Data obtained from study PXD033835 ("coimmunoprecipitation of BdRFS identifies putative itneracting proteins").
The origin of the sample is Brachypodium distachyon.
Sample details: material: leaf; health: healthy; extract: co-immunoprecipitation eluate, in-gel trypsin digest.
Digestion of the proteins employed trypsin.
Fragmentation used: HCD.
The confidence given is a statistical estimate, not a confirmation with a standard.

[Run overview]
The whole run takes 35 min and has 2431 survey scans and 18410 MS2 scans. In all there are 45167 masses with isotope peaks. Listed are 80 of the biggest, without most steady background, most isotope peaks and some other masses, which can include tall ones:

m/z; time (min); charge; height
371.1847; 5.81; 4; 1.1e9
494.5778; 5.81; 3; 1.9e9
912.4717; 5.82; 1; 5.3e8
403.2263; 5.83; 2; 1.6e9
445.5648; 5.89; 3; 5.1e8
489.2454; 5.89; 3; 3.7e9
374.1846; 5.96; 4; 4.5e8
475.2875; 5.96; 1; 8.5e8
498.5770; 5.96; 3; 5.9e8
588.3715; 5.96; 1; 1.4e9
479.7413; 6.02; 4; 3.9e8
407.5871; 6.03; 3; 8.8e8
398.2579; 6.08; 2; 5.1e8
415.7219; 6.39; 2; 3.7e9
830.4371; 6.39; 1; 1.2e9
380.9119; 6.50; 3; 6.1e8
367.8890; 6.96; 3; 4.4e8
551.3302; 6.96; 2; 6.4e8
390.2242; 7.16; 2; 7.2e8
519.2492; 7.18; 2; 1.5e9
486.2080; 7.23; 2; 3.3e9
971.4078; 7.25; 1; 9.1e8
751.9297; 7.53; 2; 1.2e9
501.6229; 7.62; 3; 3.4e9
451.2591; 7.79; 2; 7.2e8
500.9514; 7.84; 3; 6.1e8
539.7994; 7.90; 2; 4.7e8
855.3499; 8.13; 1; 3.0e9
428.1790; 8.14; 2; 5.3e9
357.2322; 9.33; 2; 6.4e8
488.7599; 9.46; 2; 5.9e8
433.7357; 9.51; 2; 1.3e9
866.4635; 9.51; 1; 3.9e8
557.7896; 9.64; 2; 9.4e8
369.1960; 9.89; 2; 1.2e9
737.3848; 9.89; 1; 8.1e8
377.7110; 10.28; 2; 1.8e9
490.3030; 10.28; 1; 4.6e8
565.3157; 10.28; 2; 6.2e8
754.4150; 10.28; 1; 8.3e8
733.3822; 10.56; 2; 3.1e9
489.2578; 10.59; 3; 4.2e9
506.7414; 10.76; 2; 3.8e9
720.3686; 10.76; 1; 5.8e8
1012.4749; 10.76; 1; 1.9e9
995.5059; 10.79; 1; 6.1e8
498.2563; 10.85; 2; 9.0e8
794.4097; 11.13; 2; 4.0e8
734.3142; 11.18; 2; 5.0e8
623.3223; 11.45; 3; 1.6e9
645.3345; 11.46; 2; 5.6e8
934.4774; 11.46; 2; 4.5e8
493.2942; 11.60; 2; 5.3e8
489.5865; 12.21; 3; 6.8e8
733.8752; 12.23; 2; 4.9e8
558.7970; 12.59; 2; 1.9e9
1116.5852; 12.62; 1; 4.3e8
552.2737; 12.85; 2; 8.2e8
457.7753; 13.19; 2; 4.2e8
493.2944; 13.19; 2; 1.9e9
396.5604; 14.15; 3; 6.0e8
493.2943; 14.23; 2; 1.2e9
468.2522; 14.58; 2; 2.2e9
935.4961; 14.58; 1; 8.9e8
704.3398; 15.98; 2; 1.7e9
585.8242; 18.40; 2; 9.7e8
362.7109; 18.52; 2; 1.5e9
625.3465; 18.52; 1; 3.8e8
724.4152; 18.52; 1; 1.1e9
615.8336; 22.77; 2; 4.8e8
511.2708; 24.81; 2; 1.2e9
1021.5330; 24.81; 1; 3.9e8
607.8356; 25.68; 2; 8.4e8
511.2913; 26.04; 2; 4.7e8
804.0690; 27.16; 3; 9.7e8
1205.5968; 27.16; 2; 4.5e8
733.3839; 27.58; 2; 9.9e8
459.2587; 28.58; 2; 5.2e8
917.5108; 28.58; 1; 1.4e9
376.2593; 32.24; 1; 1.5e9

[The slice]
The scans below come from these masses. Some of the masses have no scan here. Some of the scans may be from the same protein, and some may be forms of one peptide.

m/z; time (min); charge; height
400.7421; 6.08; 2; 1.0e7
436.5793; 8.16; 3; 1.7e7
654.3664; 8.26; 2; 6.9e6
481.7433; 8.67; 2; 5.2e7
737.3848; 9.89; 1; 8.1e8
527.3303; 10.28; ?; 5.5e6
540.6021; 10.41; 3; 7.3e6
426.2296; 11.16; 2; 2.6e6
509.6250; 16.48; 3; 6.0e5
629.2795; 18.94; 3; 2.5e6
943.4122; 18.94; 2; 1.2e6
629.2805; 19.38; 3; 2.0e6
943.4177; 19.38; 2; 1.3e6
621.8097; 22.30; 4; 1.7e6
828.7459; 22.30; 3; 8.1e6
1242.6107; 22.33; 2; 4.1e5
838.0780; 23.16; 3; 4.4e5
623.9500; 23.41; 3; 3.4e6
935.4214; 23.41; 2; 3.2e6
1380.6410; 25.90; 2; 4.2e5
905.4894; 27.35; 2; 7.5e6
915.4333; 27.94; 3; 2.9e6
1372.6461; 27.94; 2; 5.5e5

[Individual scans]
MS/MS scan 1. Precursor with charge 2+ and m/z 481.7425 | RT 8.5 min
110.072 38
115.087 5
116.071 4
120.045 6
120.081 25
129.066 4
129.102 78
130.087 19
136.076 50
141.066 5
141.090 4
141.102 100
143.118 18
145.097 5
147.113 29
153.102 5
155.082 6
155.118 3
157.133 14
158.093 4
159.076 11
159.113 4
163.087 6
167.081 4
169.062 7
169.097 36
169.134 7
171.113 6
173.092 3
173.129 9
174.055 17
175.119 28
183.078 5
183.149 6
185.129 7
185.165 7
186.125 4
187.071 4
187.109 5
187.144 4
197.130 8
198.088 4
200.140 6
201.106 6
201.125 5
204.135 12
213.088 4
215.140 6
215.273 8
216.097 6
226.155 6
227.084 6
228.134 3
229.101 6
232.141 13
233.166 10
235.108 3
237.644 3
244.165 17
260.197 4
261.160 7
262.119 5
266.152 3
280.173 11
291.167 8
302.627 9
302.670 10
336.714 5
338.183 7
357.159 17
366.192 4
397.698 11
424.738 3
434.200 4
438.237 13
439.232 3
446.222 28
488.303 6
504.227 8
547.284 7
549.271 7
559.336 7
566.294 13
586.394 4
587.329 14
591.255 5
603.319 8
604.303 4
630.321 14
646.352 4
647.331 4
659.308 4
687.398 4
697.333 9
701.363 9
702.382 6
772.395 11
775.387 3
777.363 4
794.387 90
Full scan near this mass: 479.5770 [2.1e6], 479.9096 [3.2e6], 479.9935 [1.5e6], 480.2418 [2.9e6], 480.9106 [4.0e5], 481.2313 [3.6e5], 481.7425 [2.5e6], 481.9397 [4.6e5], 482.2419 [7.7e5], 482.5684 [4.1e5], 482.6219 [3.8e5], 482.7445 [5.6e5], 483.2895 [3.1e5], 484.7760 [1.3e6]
Top candidate: APPMQFSGK, near certain
Source protein: Glycine cleavage system P protein (LOC100845191, I1HQW3)
Fragment assignments:
a2 141.102
y7 794.387
y1-H2O 129.102
b2 169.097
y1 147.113
y8++ 446.222
Imm-F 120.081
y1-NH3 130.087
PMQ internal 357.159
y5 566.294
y4 438.237
y2 204.135
y7++ 397.698
y6 697.333
y3 291.167
PMQF internal 504.227
y5-NH3 549.271
y2-NH3 187.109
y2-H2O 186.125
y7-NH3 777.363
b3 266.152

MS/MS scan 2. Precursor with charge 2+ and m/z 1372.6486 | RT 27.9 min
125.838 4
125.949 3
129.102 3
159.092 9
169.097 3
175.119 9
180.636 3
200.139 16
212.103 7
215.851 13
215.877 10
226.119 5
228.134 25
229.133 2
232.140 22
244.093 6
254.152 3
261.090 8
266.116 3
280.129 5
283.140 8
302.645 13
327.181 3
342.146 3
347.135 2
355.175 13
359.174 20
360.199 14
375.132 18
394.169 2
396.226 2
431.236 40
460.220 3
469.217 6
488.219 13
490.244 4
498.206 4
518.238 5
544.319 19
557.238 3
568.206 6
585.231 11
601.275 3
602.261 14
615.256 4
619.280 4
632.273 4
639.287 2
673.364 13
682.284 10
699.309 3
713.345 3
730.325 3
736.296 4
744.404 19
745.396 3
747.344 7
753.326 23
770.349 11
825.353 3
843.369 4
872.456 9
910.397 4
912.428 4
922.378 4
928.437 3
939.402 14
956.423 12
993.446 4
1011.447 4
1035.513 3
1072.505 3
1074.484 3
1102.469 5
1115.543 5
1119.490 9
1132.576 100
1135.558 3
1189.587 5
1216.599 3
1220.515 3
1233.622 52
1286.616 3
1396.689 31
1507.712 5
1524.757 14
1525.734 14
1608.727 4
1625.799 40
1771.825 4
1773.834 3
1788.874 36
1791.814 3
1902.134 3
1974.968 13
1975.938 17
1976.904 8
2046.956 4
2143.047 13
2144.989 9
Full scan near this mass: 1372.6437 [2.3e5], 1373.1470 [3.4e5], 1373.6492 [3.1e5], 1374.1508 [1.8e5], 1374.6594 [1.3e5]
Top candidate: NLMENPAWYTQYTPYQAEIAQGR, near certain
Source protein: Glycine cleavage system P protein (LOC100845191, I1HQW3)
Fragment assignments:
y10 1132.576
y11 1233.622
y14 1625.799
y4 431.236
y15 1788.874
y12 1396.689
b2 228.134
b7-NH3 753.326
y2 232.140
b3 359.174
y5 544.319
y7 744.404
MEN internal 375.132
a2 200.139
b5 602.261
y13 1524.757
y3 360.199
b8-NH3 939.402
y6 673.364
b4 488.219
PAW internal 355.175
y18 2143.047
b8 956.423
b7 770.349
b5-NH3 585.231
b6-NH3 682.284
y1 175.119
y8 872.456
Imm-W 159.092
b9 1119.490
ME internal 261.090
NPA internal 283.140
NP internal 212.103
PAWYTQ internal 747.344
NPAW internal 469.217
EN internal 244.093
PAWY internal 518.238
b9-NH3 1102.469
y10-NH3 1115.543
y13-NH3 1507.712
y15-NH3 1771.825
PA internal 169.097
a8 928.437
a4 460.220
b6 699.309
y9 1035.513
y11-NH3 1216.599
b3-NH3 342.146

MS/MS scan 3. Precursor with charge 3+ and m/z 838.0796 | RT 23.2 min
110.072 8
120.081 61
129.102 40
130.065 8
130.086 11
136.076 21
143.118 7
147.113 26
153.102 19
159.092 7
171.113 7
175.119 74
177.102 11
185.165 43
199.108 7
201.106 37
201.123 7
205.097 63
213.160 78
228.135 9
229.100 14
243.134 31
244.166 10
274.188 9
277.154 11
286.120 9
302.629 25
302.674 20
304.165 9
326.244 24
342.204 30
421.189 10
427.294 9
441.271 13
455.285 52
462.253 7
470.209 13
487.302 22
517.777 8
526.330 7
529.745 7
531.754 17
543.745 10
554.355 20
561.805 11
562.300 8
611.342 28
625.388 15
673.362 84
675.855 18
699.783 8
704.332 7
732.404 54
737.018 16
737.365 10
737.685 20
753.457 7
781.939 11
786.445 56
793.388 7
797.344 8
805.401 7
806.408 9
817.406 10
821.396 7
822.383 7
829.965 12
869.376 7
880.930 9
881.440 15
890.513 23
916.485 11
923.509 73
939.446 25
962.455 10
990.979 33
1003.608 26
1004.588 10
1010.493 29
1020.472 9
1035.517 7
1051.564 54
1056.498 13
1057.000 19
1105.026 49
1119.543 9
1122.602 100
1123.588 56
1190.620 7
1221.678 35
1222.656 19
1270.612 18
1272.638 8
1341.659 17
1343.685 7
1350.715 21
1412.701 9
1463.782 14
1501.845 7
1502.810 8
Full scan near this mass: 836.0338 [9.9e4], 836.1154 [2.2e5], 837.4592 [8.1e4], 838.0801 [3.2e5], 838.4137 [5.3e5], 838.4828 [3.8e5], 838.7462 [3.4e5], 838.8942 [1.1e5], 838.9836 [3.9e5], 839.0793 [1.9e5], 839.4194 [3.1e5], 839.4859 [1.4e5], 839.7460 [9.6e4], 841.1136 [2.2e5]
Top candidate: FGVPMGYGGPHAAFLAT[Formyl]SQEYKR, toss-up; FGVPMGYGGPHAAFLATS[Formyl]QEYKR, toss-up
Positional isomers that this scan does not fully resolve.
Source protein: Glycine cleavage system P protein (LOC100845191, I1HQW3)
Fragment assignments (first sequence):
y1 175.119
b2 205.097
Imm-F 120.081
y9 1123.588
y20++ 1105.026
y18++ 990.979
y8 1010.493
y7 939.446
Imm-Y 136.076
y19++ isotope 1057.000
y11 1341.659
y20+++ 737.018
y19++ 1056.498
a2 177.102
y17++ 962.455
b3 304.165
y12 1412.701
PMG internal 286.120
y16++ 880.930
Imm-H 110.072
y9++ 562.300
y6-NH3 793.388

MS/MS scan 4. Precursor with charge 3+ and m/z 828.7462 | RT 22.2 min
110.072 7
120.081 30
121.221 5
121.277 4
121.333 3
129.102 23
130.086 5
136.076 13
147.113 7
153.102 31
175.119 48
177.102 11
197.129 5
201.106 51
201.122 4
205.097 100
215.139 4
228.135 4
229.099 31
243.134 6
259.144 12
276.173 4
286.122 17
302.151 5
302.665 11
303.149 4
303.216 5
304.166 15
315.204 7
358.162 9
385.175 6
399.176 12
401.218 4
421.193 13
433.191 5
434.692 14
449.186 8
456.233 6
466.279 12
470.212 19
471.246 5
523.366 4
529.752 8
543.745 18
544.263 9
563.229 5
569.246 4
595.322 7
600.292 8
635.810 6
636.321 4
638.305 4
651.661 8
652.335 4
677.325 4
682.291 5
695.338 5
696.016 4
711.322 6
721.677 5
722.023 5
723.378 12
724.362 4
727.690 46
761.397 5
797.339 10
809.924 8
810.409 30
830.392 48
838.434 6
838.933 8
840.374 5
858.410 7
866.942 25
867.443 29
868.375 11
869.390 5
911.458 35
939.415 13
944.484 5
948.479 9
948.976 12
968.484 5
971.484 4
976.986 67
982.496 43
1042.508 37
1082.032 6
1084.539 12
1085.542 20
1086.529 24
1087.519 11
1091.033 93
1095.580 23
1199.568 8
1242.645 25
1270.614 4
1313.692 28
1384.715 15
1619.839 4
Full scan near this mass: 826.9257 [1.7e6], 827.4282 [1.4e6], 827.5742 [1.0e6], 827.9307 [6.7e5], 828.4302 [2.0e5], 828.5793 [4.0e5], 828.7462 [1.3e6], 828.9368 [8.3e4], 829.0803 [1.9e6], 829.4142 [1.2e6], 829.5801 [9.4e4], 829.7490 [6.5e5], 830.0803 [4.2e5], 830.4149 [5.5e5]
Top candidate: FGVPMGYGGPHAAFLATSQEYKR, near certain
Source protein: Glycine cleavage system P protein (LOC100845191, I1HQW3)
Fragment assignments:
b2 205.097
y20++ 1091.033
y18++ 976.986
PM-CO internal 201.106
y1 175.119
y20+++ 727.690
y8 982.496
y19++ 1042.508
y7 911.458
PM internal 229.099
Imm-F 120.081
y6 810.409
y16++ isotope 867.443
y11 1313.692
y10 1242.645
y16++ 866.942
y9 1095.580
PMG internal 286.122
b3 304.166
y12 1384.715
Imm-Y 136.076
y17++ isotope 948.976
y3 466.279
y5 723.378
a2 177.102
y17++ 948.479
y15++ isotope 838.933
y14++ 809.924
PMGY internal 449.186
Imm-H 110.072
y4 595.322
y7++ 456.233
y15++ 838.434
y20-H2O++ 1082.032
PMGYGG internal 563.229
y2 303.216
VP internal 197.129
y13++ 761.397
a3 276.173
b4 401.218

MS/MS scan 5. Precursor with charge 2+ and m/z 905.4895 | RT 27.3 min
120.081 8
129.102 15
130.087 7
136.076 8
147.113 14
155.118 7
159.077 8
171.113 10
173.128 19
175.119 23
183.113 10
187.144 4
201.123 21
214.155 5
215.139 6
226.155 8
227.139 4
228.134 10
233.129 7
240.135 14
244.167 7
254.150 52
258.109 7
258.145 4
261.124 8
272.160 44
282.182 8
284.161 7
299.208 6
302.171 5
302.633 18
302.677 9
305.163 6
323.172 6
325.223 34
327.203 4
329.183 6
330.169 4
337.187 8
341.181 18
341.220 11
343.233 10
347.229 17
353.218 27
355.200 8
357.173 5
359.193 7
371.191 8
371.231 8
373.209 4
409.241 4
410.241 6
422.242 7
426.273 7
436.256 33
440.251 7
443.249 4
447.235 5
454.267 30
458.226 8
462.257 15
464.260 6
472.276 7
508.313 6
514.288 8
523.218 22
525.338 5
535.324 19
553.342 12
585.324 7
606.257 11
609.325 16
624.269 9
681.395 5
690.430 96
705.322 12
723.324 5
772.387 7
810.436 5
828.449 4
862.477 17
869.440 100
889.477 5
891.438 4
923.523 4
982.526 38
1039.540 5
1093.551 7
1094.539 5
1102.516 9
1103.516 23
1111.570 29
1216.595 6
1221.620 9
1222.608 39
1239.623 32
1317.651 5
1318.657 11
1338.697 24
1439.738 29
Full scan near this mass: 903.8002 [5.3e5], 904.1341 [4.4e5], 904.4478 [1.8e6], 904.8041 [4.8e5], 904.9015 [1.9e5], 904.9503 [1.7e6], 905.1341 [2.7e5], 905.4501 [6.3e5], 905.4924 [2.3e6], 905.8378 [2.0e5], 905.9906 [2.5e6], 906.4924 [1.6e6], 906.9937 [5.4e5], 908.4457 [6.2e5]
Top candidate: LGTVTVQELPYFDTVK, near certain
Source protein: Glycine cleavage system P protein (LOC100845191, I1HQW3)
Fragment assignments:
y7 869.440
b3-H2O 254.150
b3 272.160
y10-NH3 1222.608
y8 982.526
y10 1239.623
b5-H2O 454.267
y9 1111.570
y12 1439.738
b4-H2O 353.218
y11 1338.697
PYFD internal 523.218
TV internal 201.123
TV-CO internal 173.128
y3 347.229
y5 609.325
y4 462.257
y1-H2O 129.102
GTV-H2O internal 240.135
y1 147.113
VQ internal 228.134
TV-H2O internal 183.113
a4 343.233
b2 171.113
y10-H2O 1221.620
PYFDT internal 624.269
Imm-F 120.081
b4 371.231
PY internal 261.124
TVQE internal 458.226
GT internal 159.077
Imm-Y 136.076
QEL internal 371.191
QE internal 258.109
b5 472.276
a3 244.167
y6 772.387
y9-H2O 1093.551
TVT-H2O internal 284.161
y1-NH3 130.087
PY-CO internal 233.129
GTVT internal 359.193
TVQ internal 329.183
b8-H2O 810.436
y9-NH3 1094.539
TVT internal 302.171
b7-H2O 681.395
GTV internal 258.145
b8 828.449
b9-H2O 923.523

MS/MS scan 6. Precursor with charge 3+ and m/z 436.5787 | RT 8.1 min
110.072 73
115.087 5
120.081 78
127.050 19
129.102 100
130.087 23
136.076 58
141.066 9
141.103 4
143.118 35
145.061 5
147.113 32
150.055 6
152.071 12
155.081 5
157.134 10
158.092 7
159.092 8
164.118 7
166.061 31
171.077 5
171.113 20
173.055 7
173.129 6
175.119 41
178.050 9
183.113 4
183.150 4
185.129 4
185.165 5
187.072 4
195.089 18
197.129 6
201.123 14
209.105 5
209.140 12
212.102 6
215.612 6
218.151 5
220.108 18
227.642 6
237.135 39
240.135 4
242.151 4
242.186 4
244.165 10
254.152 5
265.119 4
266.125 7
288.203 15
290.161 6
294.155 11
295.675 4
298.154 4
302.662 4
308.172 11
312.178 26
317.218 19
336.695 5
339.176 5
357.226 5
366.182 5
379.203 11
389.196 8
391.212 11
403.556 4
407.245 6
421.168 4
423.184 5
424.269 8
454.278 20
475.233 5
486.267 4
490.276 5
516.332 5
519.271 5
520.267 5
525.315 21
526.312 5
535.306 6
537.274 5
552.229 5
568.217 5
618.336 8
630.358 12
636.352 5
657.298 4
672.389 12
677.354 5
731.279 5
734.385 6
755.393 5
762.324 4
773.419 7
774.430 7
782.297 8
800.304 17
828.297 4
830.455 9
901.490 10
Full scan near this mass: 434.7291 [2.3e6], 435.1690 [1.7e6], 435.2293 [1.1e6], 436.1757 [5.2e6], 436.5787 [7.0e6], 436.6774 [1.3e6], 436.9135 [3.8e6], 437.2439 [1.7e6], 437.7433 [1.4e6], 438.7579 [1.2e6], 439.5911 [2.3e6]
Top candidate: VHGLAGTFAHGLK, near certain
Source protein: Glycine cleavage system P protein (LOC100845191, I1HQW3)
Fragment assignments:
y1-H2O 129.102
Imm-F 120.081
Imm-H 110.072
b2 237.135
y1 147.113
y1-NH3 130.087
y5 525.315
y4 454.278
y3 317.218
y6 672.389
a2 209.140
b3 294.155
HGL internal 308.172
y9 901.490
y8 830.455
b7-H2O 618.336
AHG internal 266.125
b4 407.245
y4++ 227.642
y6++ 336.695
b7 636.352
y12+++ 403.556
GLA internal 242.151
y2-H2O 242.186

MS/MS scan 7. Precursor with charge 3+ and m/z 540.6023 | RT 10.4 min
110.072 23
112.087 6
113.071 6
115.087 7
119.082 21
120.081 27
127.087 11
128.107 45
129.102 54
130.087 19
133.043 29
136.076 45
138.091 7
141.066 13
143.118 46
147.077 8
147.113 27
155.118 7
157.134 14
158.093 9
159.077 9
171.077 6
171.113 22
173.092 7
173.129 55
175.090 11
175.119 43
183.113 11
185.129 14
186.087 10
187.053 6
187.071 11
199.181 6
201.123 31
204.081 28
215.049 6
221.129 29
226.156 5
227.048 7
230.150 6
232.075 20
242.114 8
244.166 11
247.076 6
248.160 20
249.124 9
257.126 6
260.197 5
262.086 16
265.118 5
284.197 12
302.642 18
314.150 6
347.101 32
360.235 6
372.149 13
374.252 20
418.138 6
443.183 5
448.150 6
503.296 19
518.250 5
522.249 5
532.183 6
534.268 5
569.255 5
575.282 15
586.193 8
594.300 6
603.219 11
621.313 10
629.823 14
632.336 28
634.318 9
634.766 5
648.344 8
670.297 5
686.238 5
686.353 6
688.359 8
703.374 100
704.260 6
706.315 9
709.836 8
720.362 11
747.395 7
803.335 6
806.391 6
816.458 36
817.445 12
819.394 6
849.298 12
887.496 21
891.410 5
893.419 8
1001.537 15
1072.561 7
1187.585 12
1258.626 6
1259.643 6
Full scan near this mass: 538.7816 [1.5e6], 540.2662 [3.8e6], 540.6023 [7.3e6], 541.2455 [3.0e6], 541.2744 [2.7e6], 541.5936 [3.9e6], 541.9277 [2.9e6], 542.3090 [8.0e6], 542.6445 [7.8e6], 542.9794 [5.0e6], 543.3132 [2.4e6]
Top candidate: VTC[Carbamidomethyl]ADANAIAEEARK via the M+1 peak, near certain
Source protein: Glycine cleavage system P protein (LOC100845191, I1HQW3)
Fragment assignments:
y6 703.374
a2 173.129
y1-H2O 129.102
y7 816.458
C[Carbamidomethyl]AD internal 347.101
b2 201.123
Imm-C(cam) 133.043
y5 632.336
y1 147.113
y8 887.496
y3 374.252
y1-NH3 130.087
y4 503.296
y9 1001.537
y12++ 629.823
ADAN internal 372.149
b2-H2O 183.113
y12-NH3++ 621.313
y13++ 709.836
y11++ 594.300
ANA internal 257.126
b8 803.335
C[Carbamidomethyl]ADA internal 418.138
y12 1258.626
TC[Carbamidomethyl]AD internal 448.150
y6-NH3 686.353
Imm-R-NH3 112.087
p-H2O+++ 534.268

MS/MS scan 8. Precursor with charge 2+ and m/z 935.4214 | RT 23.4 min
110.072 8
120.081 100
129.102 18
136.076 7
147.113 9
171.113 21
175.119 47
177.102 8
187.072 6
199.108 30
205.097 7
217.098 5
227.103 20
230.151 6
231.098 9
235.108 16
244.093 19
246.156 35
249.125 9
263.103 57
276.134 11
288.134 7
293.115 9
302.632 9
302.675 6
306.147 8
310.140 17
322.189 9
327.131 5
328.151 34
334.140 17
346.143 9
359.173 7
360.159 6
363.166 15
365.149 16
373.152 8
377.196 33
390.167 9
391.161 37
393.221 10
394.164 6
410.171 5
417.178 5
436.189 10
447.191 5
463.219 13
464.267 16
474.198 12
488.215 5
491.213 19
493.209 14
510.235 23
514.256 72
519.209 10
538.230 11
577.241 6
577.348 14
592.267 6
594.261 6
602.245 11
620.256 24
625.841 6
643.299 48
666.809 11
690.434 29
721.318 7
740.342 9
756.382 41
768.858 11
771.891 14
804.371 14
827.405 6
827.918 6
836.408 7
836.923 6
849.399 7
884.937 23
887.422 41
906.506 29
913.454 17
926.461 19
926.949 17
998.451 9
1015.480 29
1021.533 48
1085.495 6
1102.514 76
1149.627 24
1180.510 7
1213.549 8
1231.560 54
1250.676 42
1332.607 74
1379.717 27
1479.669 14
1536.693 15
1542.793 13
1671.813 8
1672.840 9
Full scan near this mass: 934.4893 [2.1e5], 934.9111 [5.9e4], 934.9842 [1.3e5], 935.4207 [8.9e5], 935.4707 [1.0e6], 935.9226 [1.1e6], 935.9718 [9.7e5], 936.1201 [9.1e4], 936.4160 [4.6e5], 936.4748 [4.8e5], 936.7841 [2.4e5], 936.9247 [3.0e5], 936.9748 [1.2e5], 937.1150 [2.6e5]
Top candidate: FDAGFTESQMLEHMAR, near certain
Source protein: Glycine cleavage system P protein (LOC100845191, I1HQW3)
Fragment assignments:
Imm-F 120.081
y9 1102.514
y11 1332.607
y4 514.256
b2 263.103
y10 1231.560
y5 643.299
y1 175.119
y7 887.422
y6 756.382
b4 391.161
y2 246.156
y3 377.196
y8 1015.480
a5 510.235
DAG internal 244.093
b3 334.140
a2 235.108
y13 1536.693
a4 363.166
y14++ 804.371
y12 1479.669
AGF internal 276.134
b5 538.230
y11++ 666.809
TE internal 231.098
FT internal 249.125
y12++ 740.342
y8-NH3 998.451
b4-H2O 373.152
GF-CO internal 177.102
Imm-H 110.072
a3 306.147
y10-H2O 1213.549
GF internal 205.097
y9-NH3 1085.495
DA internal 187.072

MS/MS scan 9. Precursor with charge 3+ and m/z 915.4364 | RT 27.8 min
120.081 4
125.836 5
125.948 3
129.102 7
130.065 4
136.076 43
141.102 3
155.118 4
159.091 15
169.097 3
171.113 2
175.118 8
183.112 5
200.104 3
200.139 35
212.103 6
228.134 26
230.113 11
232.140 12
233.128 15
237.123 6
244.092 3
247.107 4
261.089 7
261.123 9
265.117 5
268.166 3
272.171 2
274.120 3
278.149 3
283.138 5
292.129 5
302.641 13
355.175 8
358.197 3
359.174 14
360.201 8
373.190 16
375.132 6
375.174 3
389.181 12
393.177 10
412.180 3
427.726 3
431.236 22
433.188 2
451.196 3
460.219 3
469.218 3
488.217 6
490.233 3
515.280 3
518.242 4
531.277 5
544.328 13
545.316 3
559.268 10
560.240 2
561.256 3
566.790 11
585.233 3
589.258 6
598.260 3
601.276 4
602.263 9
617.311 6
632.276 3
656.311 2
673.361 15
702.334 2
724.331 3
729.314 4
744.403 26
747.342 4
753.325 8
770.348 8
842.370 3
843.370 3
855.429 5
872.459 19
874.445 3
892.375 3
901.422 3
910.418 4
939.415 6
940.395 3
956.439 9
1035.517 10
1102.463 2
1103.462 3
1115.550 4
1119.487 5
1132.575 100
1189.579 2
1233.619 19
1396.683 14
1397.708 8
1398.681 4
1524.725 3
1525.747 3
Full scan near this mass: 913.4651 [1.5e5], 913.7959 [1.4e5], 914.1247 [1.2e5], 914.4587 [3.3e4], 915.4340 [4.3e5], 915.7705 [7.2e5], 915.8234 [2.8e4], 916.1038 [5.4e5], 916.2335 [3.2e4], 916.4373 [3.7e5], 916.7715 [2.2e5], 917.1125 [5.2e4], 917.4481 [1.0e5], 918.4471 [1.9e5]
Same neutral mass as scan 2, in a different charge state and at about the same time. Recurring here: scan 2's y4, y6, y7, y8, y9, y10, y11 and y12.
Top candidate: NLMENPAWYTQYTPYQAEIAQGR, near certain
Source protein: Glycine cleavage system P protein (LOC100845191, I1HQW3)
Fragment assignments:
y10 1132.575
Imm-Y 136.076
a2 200.139
y7 744.403
b2 228.134
y4 431.236
y11 1233.619
y8 872.459
y6 673.361
PY-CO internal 233.128
Imm-W 159.091
y12 1396.683
b3 359.174
PYQ internal 389.181
y2 232.140
TQ internal 230.113
y10++ 566.790
y9 1035.517
YTQ internal 393.177
PY internal 261.123
b5 602.263
b8 956.439
y3 360.201
b7-NH3 753.325
b7 770.348
y1 175.118
PAW internal 355.175
ME internal 261.089
YT-CO internal 237.123
b4 488.217
MEN internal 375.132
NP internal 212.103
y11++ 617.311
PYQAE internal 589.258
QY internal 292.129
y8-NH3 855.429
b9 1119.487
YT internal 265.117
NPA internal 283.138
y10-NH3 1115.550
PAWY internal 518.242
PAWYTQ internal 747.342
YT-H2O internal 247.107
b5-NH3 585.233
NPAW internal 469.218
PA internal 169.097
a4 460.219
QA internal 200.104
y8-H2O++ 427.726
PA-CO internal 141.102
EN internal 244.092
ENPA internal 412.180
WYT internal 451.196
b9-NH3 isotope 1103.462
b9-NH3 1102.463
WYT-H2O internal 433.188

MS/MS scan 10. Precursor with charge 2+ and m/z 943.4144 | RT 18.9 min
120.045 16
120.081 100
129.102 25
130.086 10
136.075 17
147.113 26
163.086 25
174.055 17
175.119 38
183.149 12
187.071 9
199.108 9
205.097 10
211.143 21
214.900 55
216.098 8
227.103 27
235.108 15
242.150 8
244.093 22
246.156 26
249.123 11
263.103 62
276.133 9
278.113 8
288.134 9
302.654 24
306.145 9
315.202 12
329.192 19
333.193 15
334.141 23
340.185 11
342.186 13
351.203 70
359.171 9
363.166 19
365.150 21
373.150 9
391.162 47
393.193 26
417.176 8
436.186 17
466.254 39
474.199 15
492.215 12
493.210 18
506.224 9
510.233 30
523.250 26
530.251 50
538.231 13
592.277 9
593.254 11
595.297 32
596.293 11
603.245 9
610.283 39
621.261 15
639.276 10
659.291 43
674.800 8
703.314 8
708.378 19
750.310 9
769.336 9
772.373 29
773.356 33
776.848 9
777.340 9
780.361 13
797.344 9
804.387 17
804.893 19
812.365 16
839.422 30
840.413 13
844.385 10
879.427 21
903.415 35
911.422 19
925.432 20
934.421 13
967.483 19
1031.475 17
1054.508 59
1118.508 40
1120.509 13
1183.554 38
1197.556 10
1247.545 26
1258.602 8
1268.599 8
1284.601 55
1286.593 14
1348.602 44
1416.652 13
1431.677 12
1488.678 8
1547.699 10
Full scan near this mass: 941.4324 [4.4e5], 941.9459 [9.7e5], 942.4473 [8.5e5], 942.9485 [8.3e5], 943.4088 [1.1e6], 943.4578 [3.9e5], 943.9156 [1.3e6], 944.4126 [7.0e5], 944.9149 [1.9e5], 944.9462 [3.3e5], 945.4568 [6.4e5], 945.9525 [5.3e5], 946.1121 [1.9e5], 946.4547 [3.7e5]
Compared with scan 8, this peptide measures about 15.99 Da heavier. Recurring here: scan 8's b2, b3, b4, b5, y1 and y2. Moved by the same mass: that scan's y4 to 530.251, y5 to 659.291, y6 to 772.373, y7 to 903.415, y8 to 1031.475.
Top candidate: FDAGFTESQMLEHM[Oxidation]AR, near certain
Source protein: Glycine cleavage system P protein (LOC100845191, I1HQW3)
Fragment assignments:
Imm-F 120.081
b2 263.103
y9-CH4SO 1054.508
y11-CH4SO 1284.601
y4 530.251
b4 391.162
y11 1348.602
y5 659.291
y9 1118.508
y4-CH4SO 466.254
y1 175.119
y10-CH4SO 1183.554
y7 903.415
y5-CH4SO 595.297
y7-CH4SO 839.422
a5 510.233
y6 772.373
y3 393.193
y10 1247.545
y2 246.156
b3 334.141
DAG internal 244.093
a4 363.166
y3-CH4SO 329.192
y6-CH4SO 708.378
y8-CH4SO 967.483
y8 1031.475
y14++ 812.365
a2 235.108
b6-H2O 621.261
p-H2O++ 934.421
b5 538.231
y12-CH4SO 1431.677
b6 639.276
AGF internal 276.133
b4-H2O 373.150
y13++ 776.848
b7-H2O 750.310
a3 306.145
y11++ 674.800

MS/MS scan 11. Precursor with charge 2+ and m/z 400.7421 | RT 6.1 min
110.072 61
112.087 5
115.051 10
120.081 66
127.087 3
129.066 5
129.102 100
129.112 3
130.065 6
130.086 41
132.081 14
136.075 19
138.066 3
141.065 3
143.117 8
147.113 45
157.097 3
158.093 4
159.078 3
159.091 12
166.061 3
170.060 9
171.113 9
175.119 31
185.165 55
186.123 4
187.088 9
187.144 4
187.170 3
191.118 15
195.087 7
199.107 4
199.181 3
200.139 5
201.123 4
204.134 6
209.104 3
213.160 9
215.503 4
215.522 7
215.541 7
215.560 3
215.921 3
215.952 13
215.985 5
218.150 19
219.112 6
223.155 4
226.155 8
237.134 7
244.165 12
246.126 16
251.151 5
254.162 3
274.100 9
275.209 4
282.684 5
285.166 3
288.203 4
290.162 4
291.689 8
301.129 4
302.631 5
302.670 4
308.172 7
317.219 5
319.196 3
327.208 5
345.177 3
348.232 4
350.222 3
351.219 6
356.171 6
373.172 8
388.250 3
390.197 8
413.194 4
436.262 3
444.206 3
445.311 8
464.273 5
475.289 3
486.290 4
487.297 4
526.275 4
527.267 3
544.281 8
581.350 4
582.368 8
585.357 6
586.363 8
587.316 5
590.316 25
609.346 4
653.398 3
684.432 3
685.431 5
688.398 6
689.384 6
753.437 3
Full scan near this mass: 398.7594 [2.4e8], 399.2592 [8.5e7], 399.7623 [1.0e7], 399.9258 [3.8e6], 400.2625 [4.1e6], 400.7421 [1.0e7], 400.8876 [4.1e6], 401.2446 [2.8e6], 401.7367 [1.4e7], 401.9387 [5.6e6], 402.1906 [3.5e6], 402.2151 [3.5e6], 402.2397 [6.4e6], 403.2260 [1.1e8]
Top candidate: FAHGLKK, near certain
Source protein: Glycine cleavage system P protein (LOC100845191, I1HQW3)
Fragment assignments:
y1-H2O 129.102
Imm-F 120.081
Imm-H 110.072
y1 147.113
y1-NH3 130.086
a2 191.118
y5++ 291.689
y4 445.311
y5 582.368
HGL internal 308.172
b3 356.171
b2 219.112
y6++ 327.208
b4 413.194
y2 275.209
b5 526.275
y6 653.398
HGLK internal 436.262

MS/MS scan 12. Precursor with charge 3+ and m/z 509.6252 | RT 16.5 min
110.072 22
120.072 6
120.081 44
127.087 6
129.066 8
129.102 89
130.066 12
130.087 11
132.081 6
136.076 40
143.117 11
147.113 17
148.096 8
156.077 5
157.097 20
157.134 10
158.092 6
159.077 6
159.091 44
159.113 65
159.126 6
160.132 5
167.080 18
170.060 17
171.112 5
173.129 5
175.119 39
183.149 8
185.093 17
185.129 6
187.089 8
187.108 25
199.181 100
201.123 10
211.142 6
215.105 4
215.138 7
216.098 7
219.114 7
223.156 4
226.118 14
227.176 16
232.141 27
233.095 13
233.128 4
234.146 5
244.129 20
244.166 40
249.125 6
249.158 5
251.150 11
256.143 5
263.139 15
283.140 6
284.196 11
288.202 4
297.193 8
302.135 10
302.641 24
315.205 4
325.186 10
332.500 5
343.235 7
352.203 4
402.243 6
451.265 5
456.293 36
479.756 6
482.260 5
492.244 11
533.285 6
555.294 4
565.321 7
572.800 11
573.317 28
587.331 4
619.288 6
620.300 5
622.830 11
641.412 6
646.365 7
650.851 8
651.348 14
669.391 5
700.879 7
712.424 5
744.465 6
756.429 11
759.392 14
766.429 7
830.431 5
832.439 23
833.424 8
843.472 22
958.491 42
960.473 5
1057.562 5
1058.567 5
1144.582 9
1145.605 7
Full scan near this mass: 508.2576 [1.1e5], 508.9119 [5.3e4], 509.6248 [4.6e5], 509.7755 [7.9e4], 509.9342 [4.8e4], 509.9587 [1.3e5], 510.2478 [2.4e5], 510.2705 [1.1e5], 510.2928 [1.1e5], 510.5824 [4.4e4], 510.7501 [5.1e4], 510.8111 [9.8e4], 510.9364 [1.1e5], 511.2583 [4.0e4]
Top candidate: IIGVSVDSS[Formyl]GKPALR, likely; IIGVSVDS[Formyl]SGKPALR, long shot
Positional isomers that this scan does not fully resolve.
Source protein: Glycine cleavage system P protein (LOC100845191, I1HQW3)
Fragment assignments (first sequence):
a2 199.181
y9 958.491
y1 175.119
y4 456.293
y8 843.472
GVS internal 244.129
b2 227.176
GVS-H2O internal 226.118
y7 756.429
b3 284.196
y11++ 572.800
SVD internal 302.135
y11 1144.582
y13++ 650.851
KPA internal 297.193
y6 641.412
y1-NH3 158.092
y9++ 479.756
y10 isotope 1058.567
y10 1057.562
y2 288.202

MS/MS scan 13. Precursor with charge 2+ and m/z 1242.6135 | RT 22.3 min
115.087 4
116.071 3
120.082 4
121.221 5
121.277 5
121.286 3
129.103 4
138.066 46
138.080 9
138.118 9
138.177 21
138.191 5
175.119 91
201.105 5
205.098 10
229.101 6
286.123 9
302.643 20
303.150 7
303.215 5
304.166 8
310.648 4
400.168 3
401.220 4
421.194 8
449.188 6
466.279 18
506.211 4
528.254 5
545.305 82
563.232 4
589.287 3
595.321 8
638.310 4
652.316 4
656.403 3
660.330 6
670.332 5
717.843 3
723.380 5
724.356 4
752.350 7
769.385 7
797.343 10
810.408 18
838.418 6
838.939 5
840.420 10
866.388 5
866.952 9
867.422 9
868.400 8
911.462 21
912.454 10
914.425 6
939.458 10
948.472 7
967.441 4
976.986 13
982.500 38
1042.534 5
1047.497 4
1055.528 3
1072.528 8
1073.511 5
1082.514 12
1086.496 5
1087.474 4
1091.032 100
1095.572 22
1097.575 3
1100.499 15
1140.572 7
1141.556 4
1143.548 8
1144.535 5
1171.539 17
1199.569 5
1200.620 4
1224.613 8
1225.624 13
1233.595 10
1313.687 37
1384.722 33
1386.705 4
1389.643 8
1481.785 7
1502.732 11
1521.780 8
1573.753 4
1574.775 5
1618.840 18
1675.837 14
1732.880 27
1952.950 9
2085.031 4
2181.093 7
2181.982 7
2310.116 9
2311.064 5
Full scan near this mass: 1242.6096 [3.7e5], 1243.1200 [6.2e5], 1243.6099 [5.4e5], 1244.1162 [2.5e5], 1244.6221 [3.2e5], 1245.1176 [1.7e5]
Same neutral mass as scan 4, in a different charge state and at about the same time. Shared peaks include that scan's y8, y9, y11, y12, y16++, y17++, y18++ and y20++.
Top candidate: FGVPMGYGGPHAAFLATSQEYKR, near certain
Source protein: Glycine cleavage system P protein (LOC100845191, I1HQW3)
Fragment assignments:
y20++ 1091.032
y1 175.119
y8 982.500
y11 1313.687
y12 1384.722
y16 1732.880
y9 1095.572
y7 911.462
y6 810.408
y14 1618.840
y3 466.279
b12 1171.539
b11 1100.499
y15 1675.837
y18++ 976.986
y10-NH3 1225.624
b21-H2O++ 1082.514
b15 1502.732
b2 205.098
p-H2O++ 1233.595
y17-H2O++ 939.458
y16++ 866.952
y18 1952.950
b22 2310.116
PMG internal 286.123
b3 304.166
b14 1389.643
y13 1521.780
a12 1143.548
y4 595.321
y21++ 1140.572
y17++ 948.472
b7 752.350
b21 2181.982
PMGY internal 449.188
PM internal 229.101
y5 723.380
b9 866.388
PM-CO internal 201.105
y2 303.215
PMGYG internal 506.211
Imm-F 120.082
b16 1573.753
PMGYGG internal 563.232
b4 401.220
b6 589.287

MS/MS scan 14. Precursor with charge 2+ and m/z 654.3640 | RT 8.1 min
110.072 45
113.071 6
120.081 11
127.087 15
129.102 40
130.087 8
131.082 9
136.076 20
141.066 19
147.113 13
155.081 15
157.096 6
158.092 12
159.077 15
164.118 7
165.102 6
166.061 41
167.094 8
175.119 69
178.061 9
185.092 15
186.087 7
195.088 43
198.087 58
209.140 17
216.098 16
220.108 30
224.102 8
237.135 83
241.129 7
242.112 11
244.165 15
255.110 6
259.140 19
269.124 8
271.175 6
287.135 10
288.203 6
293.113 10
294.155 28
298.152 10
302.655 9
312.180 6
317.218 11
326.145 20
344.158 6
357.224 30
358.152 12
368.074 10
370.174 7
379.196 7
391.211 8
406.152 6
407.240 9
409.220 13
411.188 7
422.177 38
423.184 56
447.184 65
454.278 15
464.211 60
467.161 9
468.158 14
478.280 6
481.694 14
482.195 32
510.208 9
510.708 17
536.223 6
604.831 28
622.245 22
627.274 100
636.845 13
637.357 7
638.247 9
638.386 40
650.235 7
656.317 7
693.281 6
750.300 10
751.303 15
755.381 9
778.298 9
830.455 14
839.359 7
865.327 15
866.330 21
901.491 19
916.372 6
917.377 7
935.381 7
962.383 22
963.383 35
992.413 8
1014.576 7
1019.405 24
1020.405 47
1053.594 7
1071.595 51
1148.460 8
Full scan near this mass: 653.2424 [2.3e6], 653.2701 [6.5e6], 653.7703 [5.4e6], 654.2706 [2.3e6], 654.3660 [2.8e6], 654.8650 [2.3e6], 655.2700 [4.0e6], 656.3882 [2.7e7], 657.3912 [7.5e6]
The same neutral mass as scan 6, at another charge and at about the same time. Shared peaks include scan 6's b2, b3, b4, y1, y3, y4, y8 and y9.
Top candidate: VHGLAGTFAHGLK, near certain
Source protein: Glycine cleavage system P protein (LOC100845191, I1HQW3)
Fragment assignments:
b2 237.135
y11 1071.595
Imm-H 110.072
y1-H2O 129.102
b3 294.155
y12++ 604.831
y9 901.491
a2 209.140
y4 454.278
y8 830.455
y1 147.113
Imm-F 120.081
y3 317.218
b4 407.240
y1-NH3 130.087
y10 1014.576
y11-H2O 1053.594
b5 478.280

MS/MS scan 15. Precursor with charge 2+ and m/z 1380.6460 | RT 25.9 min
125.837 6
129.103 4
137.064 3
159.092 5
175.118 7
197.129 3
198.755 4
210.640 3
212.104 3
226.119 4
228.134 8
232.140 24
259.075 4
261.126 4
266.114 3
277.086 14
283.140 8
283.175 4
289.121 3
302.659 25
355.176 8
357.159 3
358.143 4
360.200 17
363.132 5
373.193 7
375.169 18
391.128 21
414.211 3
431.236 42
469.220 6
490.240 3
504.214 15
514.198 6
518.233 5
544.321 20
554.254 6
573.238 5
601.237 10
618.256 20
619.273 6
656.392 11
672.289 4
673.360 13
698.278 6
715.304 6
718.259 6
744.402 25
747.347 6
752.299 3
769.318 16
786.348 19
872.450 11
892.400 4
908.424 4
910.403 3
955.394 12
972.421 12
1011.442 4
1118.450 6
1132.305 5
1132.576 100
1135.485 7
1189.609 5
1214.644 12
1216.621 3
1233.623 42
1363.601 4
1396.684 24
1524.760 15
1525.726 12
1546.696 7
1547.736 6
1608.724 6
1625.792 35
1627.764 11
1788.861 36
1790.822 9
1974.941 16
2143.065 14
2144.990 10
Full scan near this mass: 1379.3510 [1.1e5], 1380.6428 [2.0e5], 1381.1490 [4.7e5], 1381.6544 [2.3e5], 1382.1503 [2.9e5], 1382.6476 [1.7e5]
Compared with scan 9, this peptide measures about 15.99 Da heavier. Shared peaks include that scan's y3, y4, y6, y7, y8, y10, y11 and y12. Moved by the same mass: that scan's b3 to 375.169, b4 to 504.214, b5 to 618.256, b7 to 786.348, b8 to 972.421.
Top candidate: NLM[Oxidation]ENPAWYTQYTPYQAEIAQGR, near certain
Source protein: Glycine cleavage system P protein (LOC100845191, I1HQW3)
Fragment assignments:
y10 1132.576
y11 1233.623
y4 431.236
y15 1788.861
y14 1625.792
y7 744.402
y12 1396.684
y2 232.140
M[Oxidation]EN internal 391.128
b5 618.256
y5 544.321
b7 786.348
b3 375.169
y3 360.200
y16 1974.941
b7-NH3 769.318
b4 504.214
y13 1524.760
M[Oxidation]E internal 277.086
y6 673.360
b8 972.421
b8-NH3 955.394
y8 872.450
b5-NH3 601.237
NPA internal 283.140
b2 228.134
PAW internal 355.176
y1 175.118
b9 1135.485
b6 715.304
PAWYTQ internal 747.347
b6-NH3 698.278
b5-CH4SO 554.254
b9-NH3 1118.450
NPAW internal 469.220
Imm-W 159.092
b3-NH3 358.143
LM[Oxidation] internal 261.126
M[Oxidation]E-H2O internal 259.075
b8-CH4SO 908.424
NP internal 212.104
b3-H2O 357.159
y4-NH3 414.211

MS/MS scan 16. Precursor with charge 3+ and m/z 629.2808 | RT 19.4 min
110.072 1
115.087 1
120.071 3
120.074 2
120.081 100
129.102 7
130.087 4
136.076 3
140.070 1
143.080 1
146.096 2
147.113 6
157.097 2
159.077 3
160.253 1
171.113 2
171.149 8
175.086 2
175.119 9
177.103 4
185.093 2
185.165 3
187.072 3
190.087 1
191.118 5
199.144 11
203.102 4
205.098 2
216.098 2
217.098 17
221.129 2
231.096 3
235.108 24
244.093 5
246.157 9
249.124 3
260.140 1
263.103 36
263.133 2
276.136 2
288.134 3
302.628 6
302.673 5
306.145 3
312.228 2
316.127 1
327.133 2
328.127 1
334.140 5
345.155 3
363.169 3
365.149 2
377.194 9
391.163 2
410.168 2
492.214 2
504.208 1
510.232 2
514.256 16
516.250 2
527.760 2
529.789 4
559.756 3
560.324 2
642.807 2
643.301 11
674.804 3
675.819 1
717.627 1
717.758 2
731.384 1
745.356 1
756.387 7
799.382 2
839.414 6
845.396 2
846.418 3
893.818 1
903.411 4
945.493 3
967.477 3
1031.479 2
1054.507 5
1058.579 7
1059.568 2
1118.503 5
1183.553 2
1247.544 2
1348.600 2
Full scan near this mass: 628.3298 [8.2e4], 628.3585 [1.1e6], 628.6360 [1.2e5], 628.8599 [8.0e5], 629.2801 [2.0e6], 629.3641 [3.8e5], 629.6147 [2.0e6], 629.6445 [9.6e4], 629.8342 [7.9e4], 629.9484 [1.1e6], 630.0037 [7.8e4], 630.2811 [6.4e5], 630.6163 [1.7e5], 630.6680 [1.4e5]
The same neutral mass as scan 10, at another charge and at about the same time. A modification may sit on another residue here, which would move the fragments between the two sites. Shared peaks include scan 10's y1, y2, y7, y8, y9, y10, y11 and y11++.
Top candidate: FDAGFTESQM[Oxidation]LEHMAR, near certain
Source protein: Glycine cleavage system P protein (LOC100845191, I1HQW3)
Fragment assignments:
Imm-F 120.081
b2 263.103
a2 235.108
y4 514.256
y5 643.301
y1 175.119
y3 377.194
y2 246.157
y6 756.387
y7-CH4SO 839.414
y9-CH4SO 1054.507
DAG internal 244.093
y9 1118.503
b3 334.140
GF-CO internal 177.103
TE-CO internal 203.102
y7 903.411
TE internal 231.096
DA internal 187.072
FT internal 249.124
y11++ 674.804
a3 306.145
y8-CH4SO 967.477
DA-CO internal 159.077
y9++ 559.756
a4 363.169
GF internal 205.098
b4 391.163
y10-CH4SO 1183.553
y11-CH4SO++ 642.807
SQ internal 216.098
y8 1031.479
y10 1247.544
y9-CH4SO++ 527.760
AGF internal 276.136
y11 1348.600
FT-CO internal 221.129
y8++ 516.250
b3-H2O 316.127
Imm-H 110.072

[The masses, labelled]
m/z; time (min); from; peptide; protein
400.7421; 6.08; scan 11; FAHGLKK; Glycine cleavage system P protein (I1HQW3)
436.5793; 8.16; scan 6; VHGLAGTFAHGLK; Glycine cleavage system P protein (I1HQW3)
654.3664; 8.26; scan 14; VHGLAGTFAHGLK; Glycine cleavage system P protein (I1HQW3)
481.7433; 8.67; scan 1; APPMQFSGK; Glycine cleavage system P protein (I1HQW3)
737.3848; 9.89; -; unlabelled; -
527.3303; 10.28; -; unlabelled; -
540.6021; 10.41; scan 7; VTC[Carbamidomethyl]ADANAIAEEARK via the M+1 peak; Glycine cleavage system P protein (I1HQW3)
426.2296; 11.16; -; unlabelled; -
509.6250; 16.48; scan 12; IIGVSVDSS[Formyl]GKPALR (site uncertain); Glycine cleavage system P protein (I1HQW3)
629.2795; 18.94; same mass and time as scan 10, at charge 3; FDAGFTESQMLEHM[Oxidation]AR; Glycine cleavage system P protein (I1HQW3)
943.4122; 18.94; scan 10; FDAGFTESQMLEHM[Oxidation]AR; Glycine cleavage system P protein (I1HQW3)
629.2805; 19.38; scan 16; FDAGFTESQM[Oxidation]LEHMAR; Glycine cleavage system P protein (I1HQW3)
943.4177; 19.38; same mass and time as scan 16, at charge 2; FDAGFTESQM[Oxidation]LEHMAR; Glycine cleavage system P protein (I1HQW3)
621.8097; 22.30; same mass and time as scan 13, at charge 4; FGVPMGYGGPHAAFLATSQEYKR; Glycine cleavage system P protein (I1HQW3)
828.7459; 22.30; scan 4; FGVPMGYGGPHAAFLATSQEYKR; Glycine cleavage system P protein (I1HQW3)
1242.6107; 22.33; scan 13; FGVPMGYGGPHAAFLATSQEYKR; Glycine cleavage system P protein (I1HQW3)
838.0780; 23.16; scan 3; FGVPMGYGGPHAAFLAT[Formyl]SQEYKR (site uncertain); Glycine cleavage system P protein (I1HQW3)
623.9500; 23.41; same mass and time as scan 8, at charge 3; FDAGFTESQMLEHMAR; Glycine cleavage system P protein (I1HQW3)
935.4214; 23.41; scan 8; FDAGFTESQMLEHMAR; Glycine cleavage system P protein (I1HQW3)
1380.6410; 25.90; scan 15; NLM[Oxidation]ENPAWYTQYTPYQAEIAQGR; Glycine cleavage system P protein (I1HQW3)
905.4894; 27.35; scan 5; LGTVTVQELPYFDTVK; Glycine cleavage system P protein (I1HQW3)
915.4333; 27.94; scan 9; NLMENPAWYTQYTPYQAEIAQGR; Glycine cleavage system P protein (I1HQW3)
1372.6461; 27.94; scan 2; NLMENPAWYTQYTPYQAEIAQGR; Glycine cleavage system P protein (I1HQW3)

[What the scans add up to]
- Scans 1, 2, 3, 4, 5, 6, 7, 8, 9, 10, 11, 12, 13, 14, 15 and 16: 9 peptides of Glycine cleavage system P protein (LOC100845191, I1HQW3). These scans cover residues 108-132, 160-182, 332-354, 360-374 and 423-467 of its 1033 residues.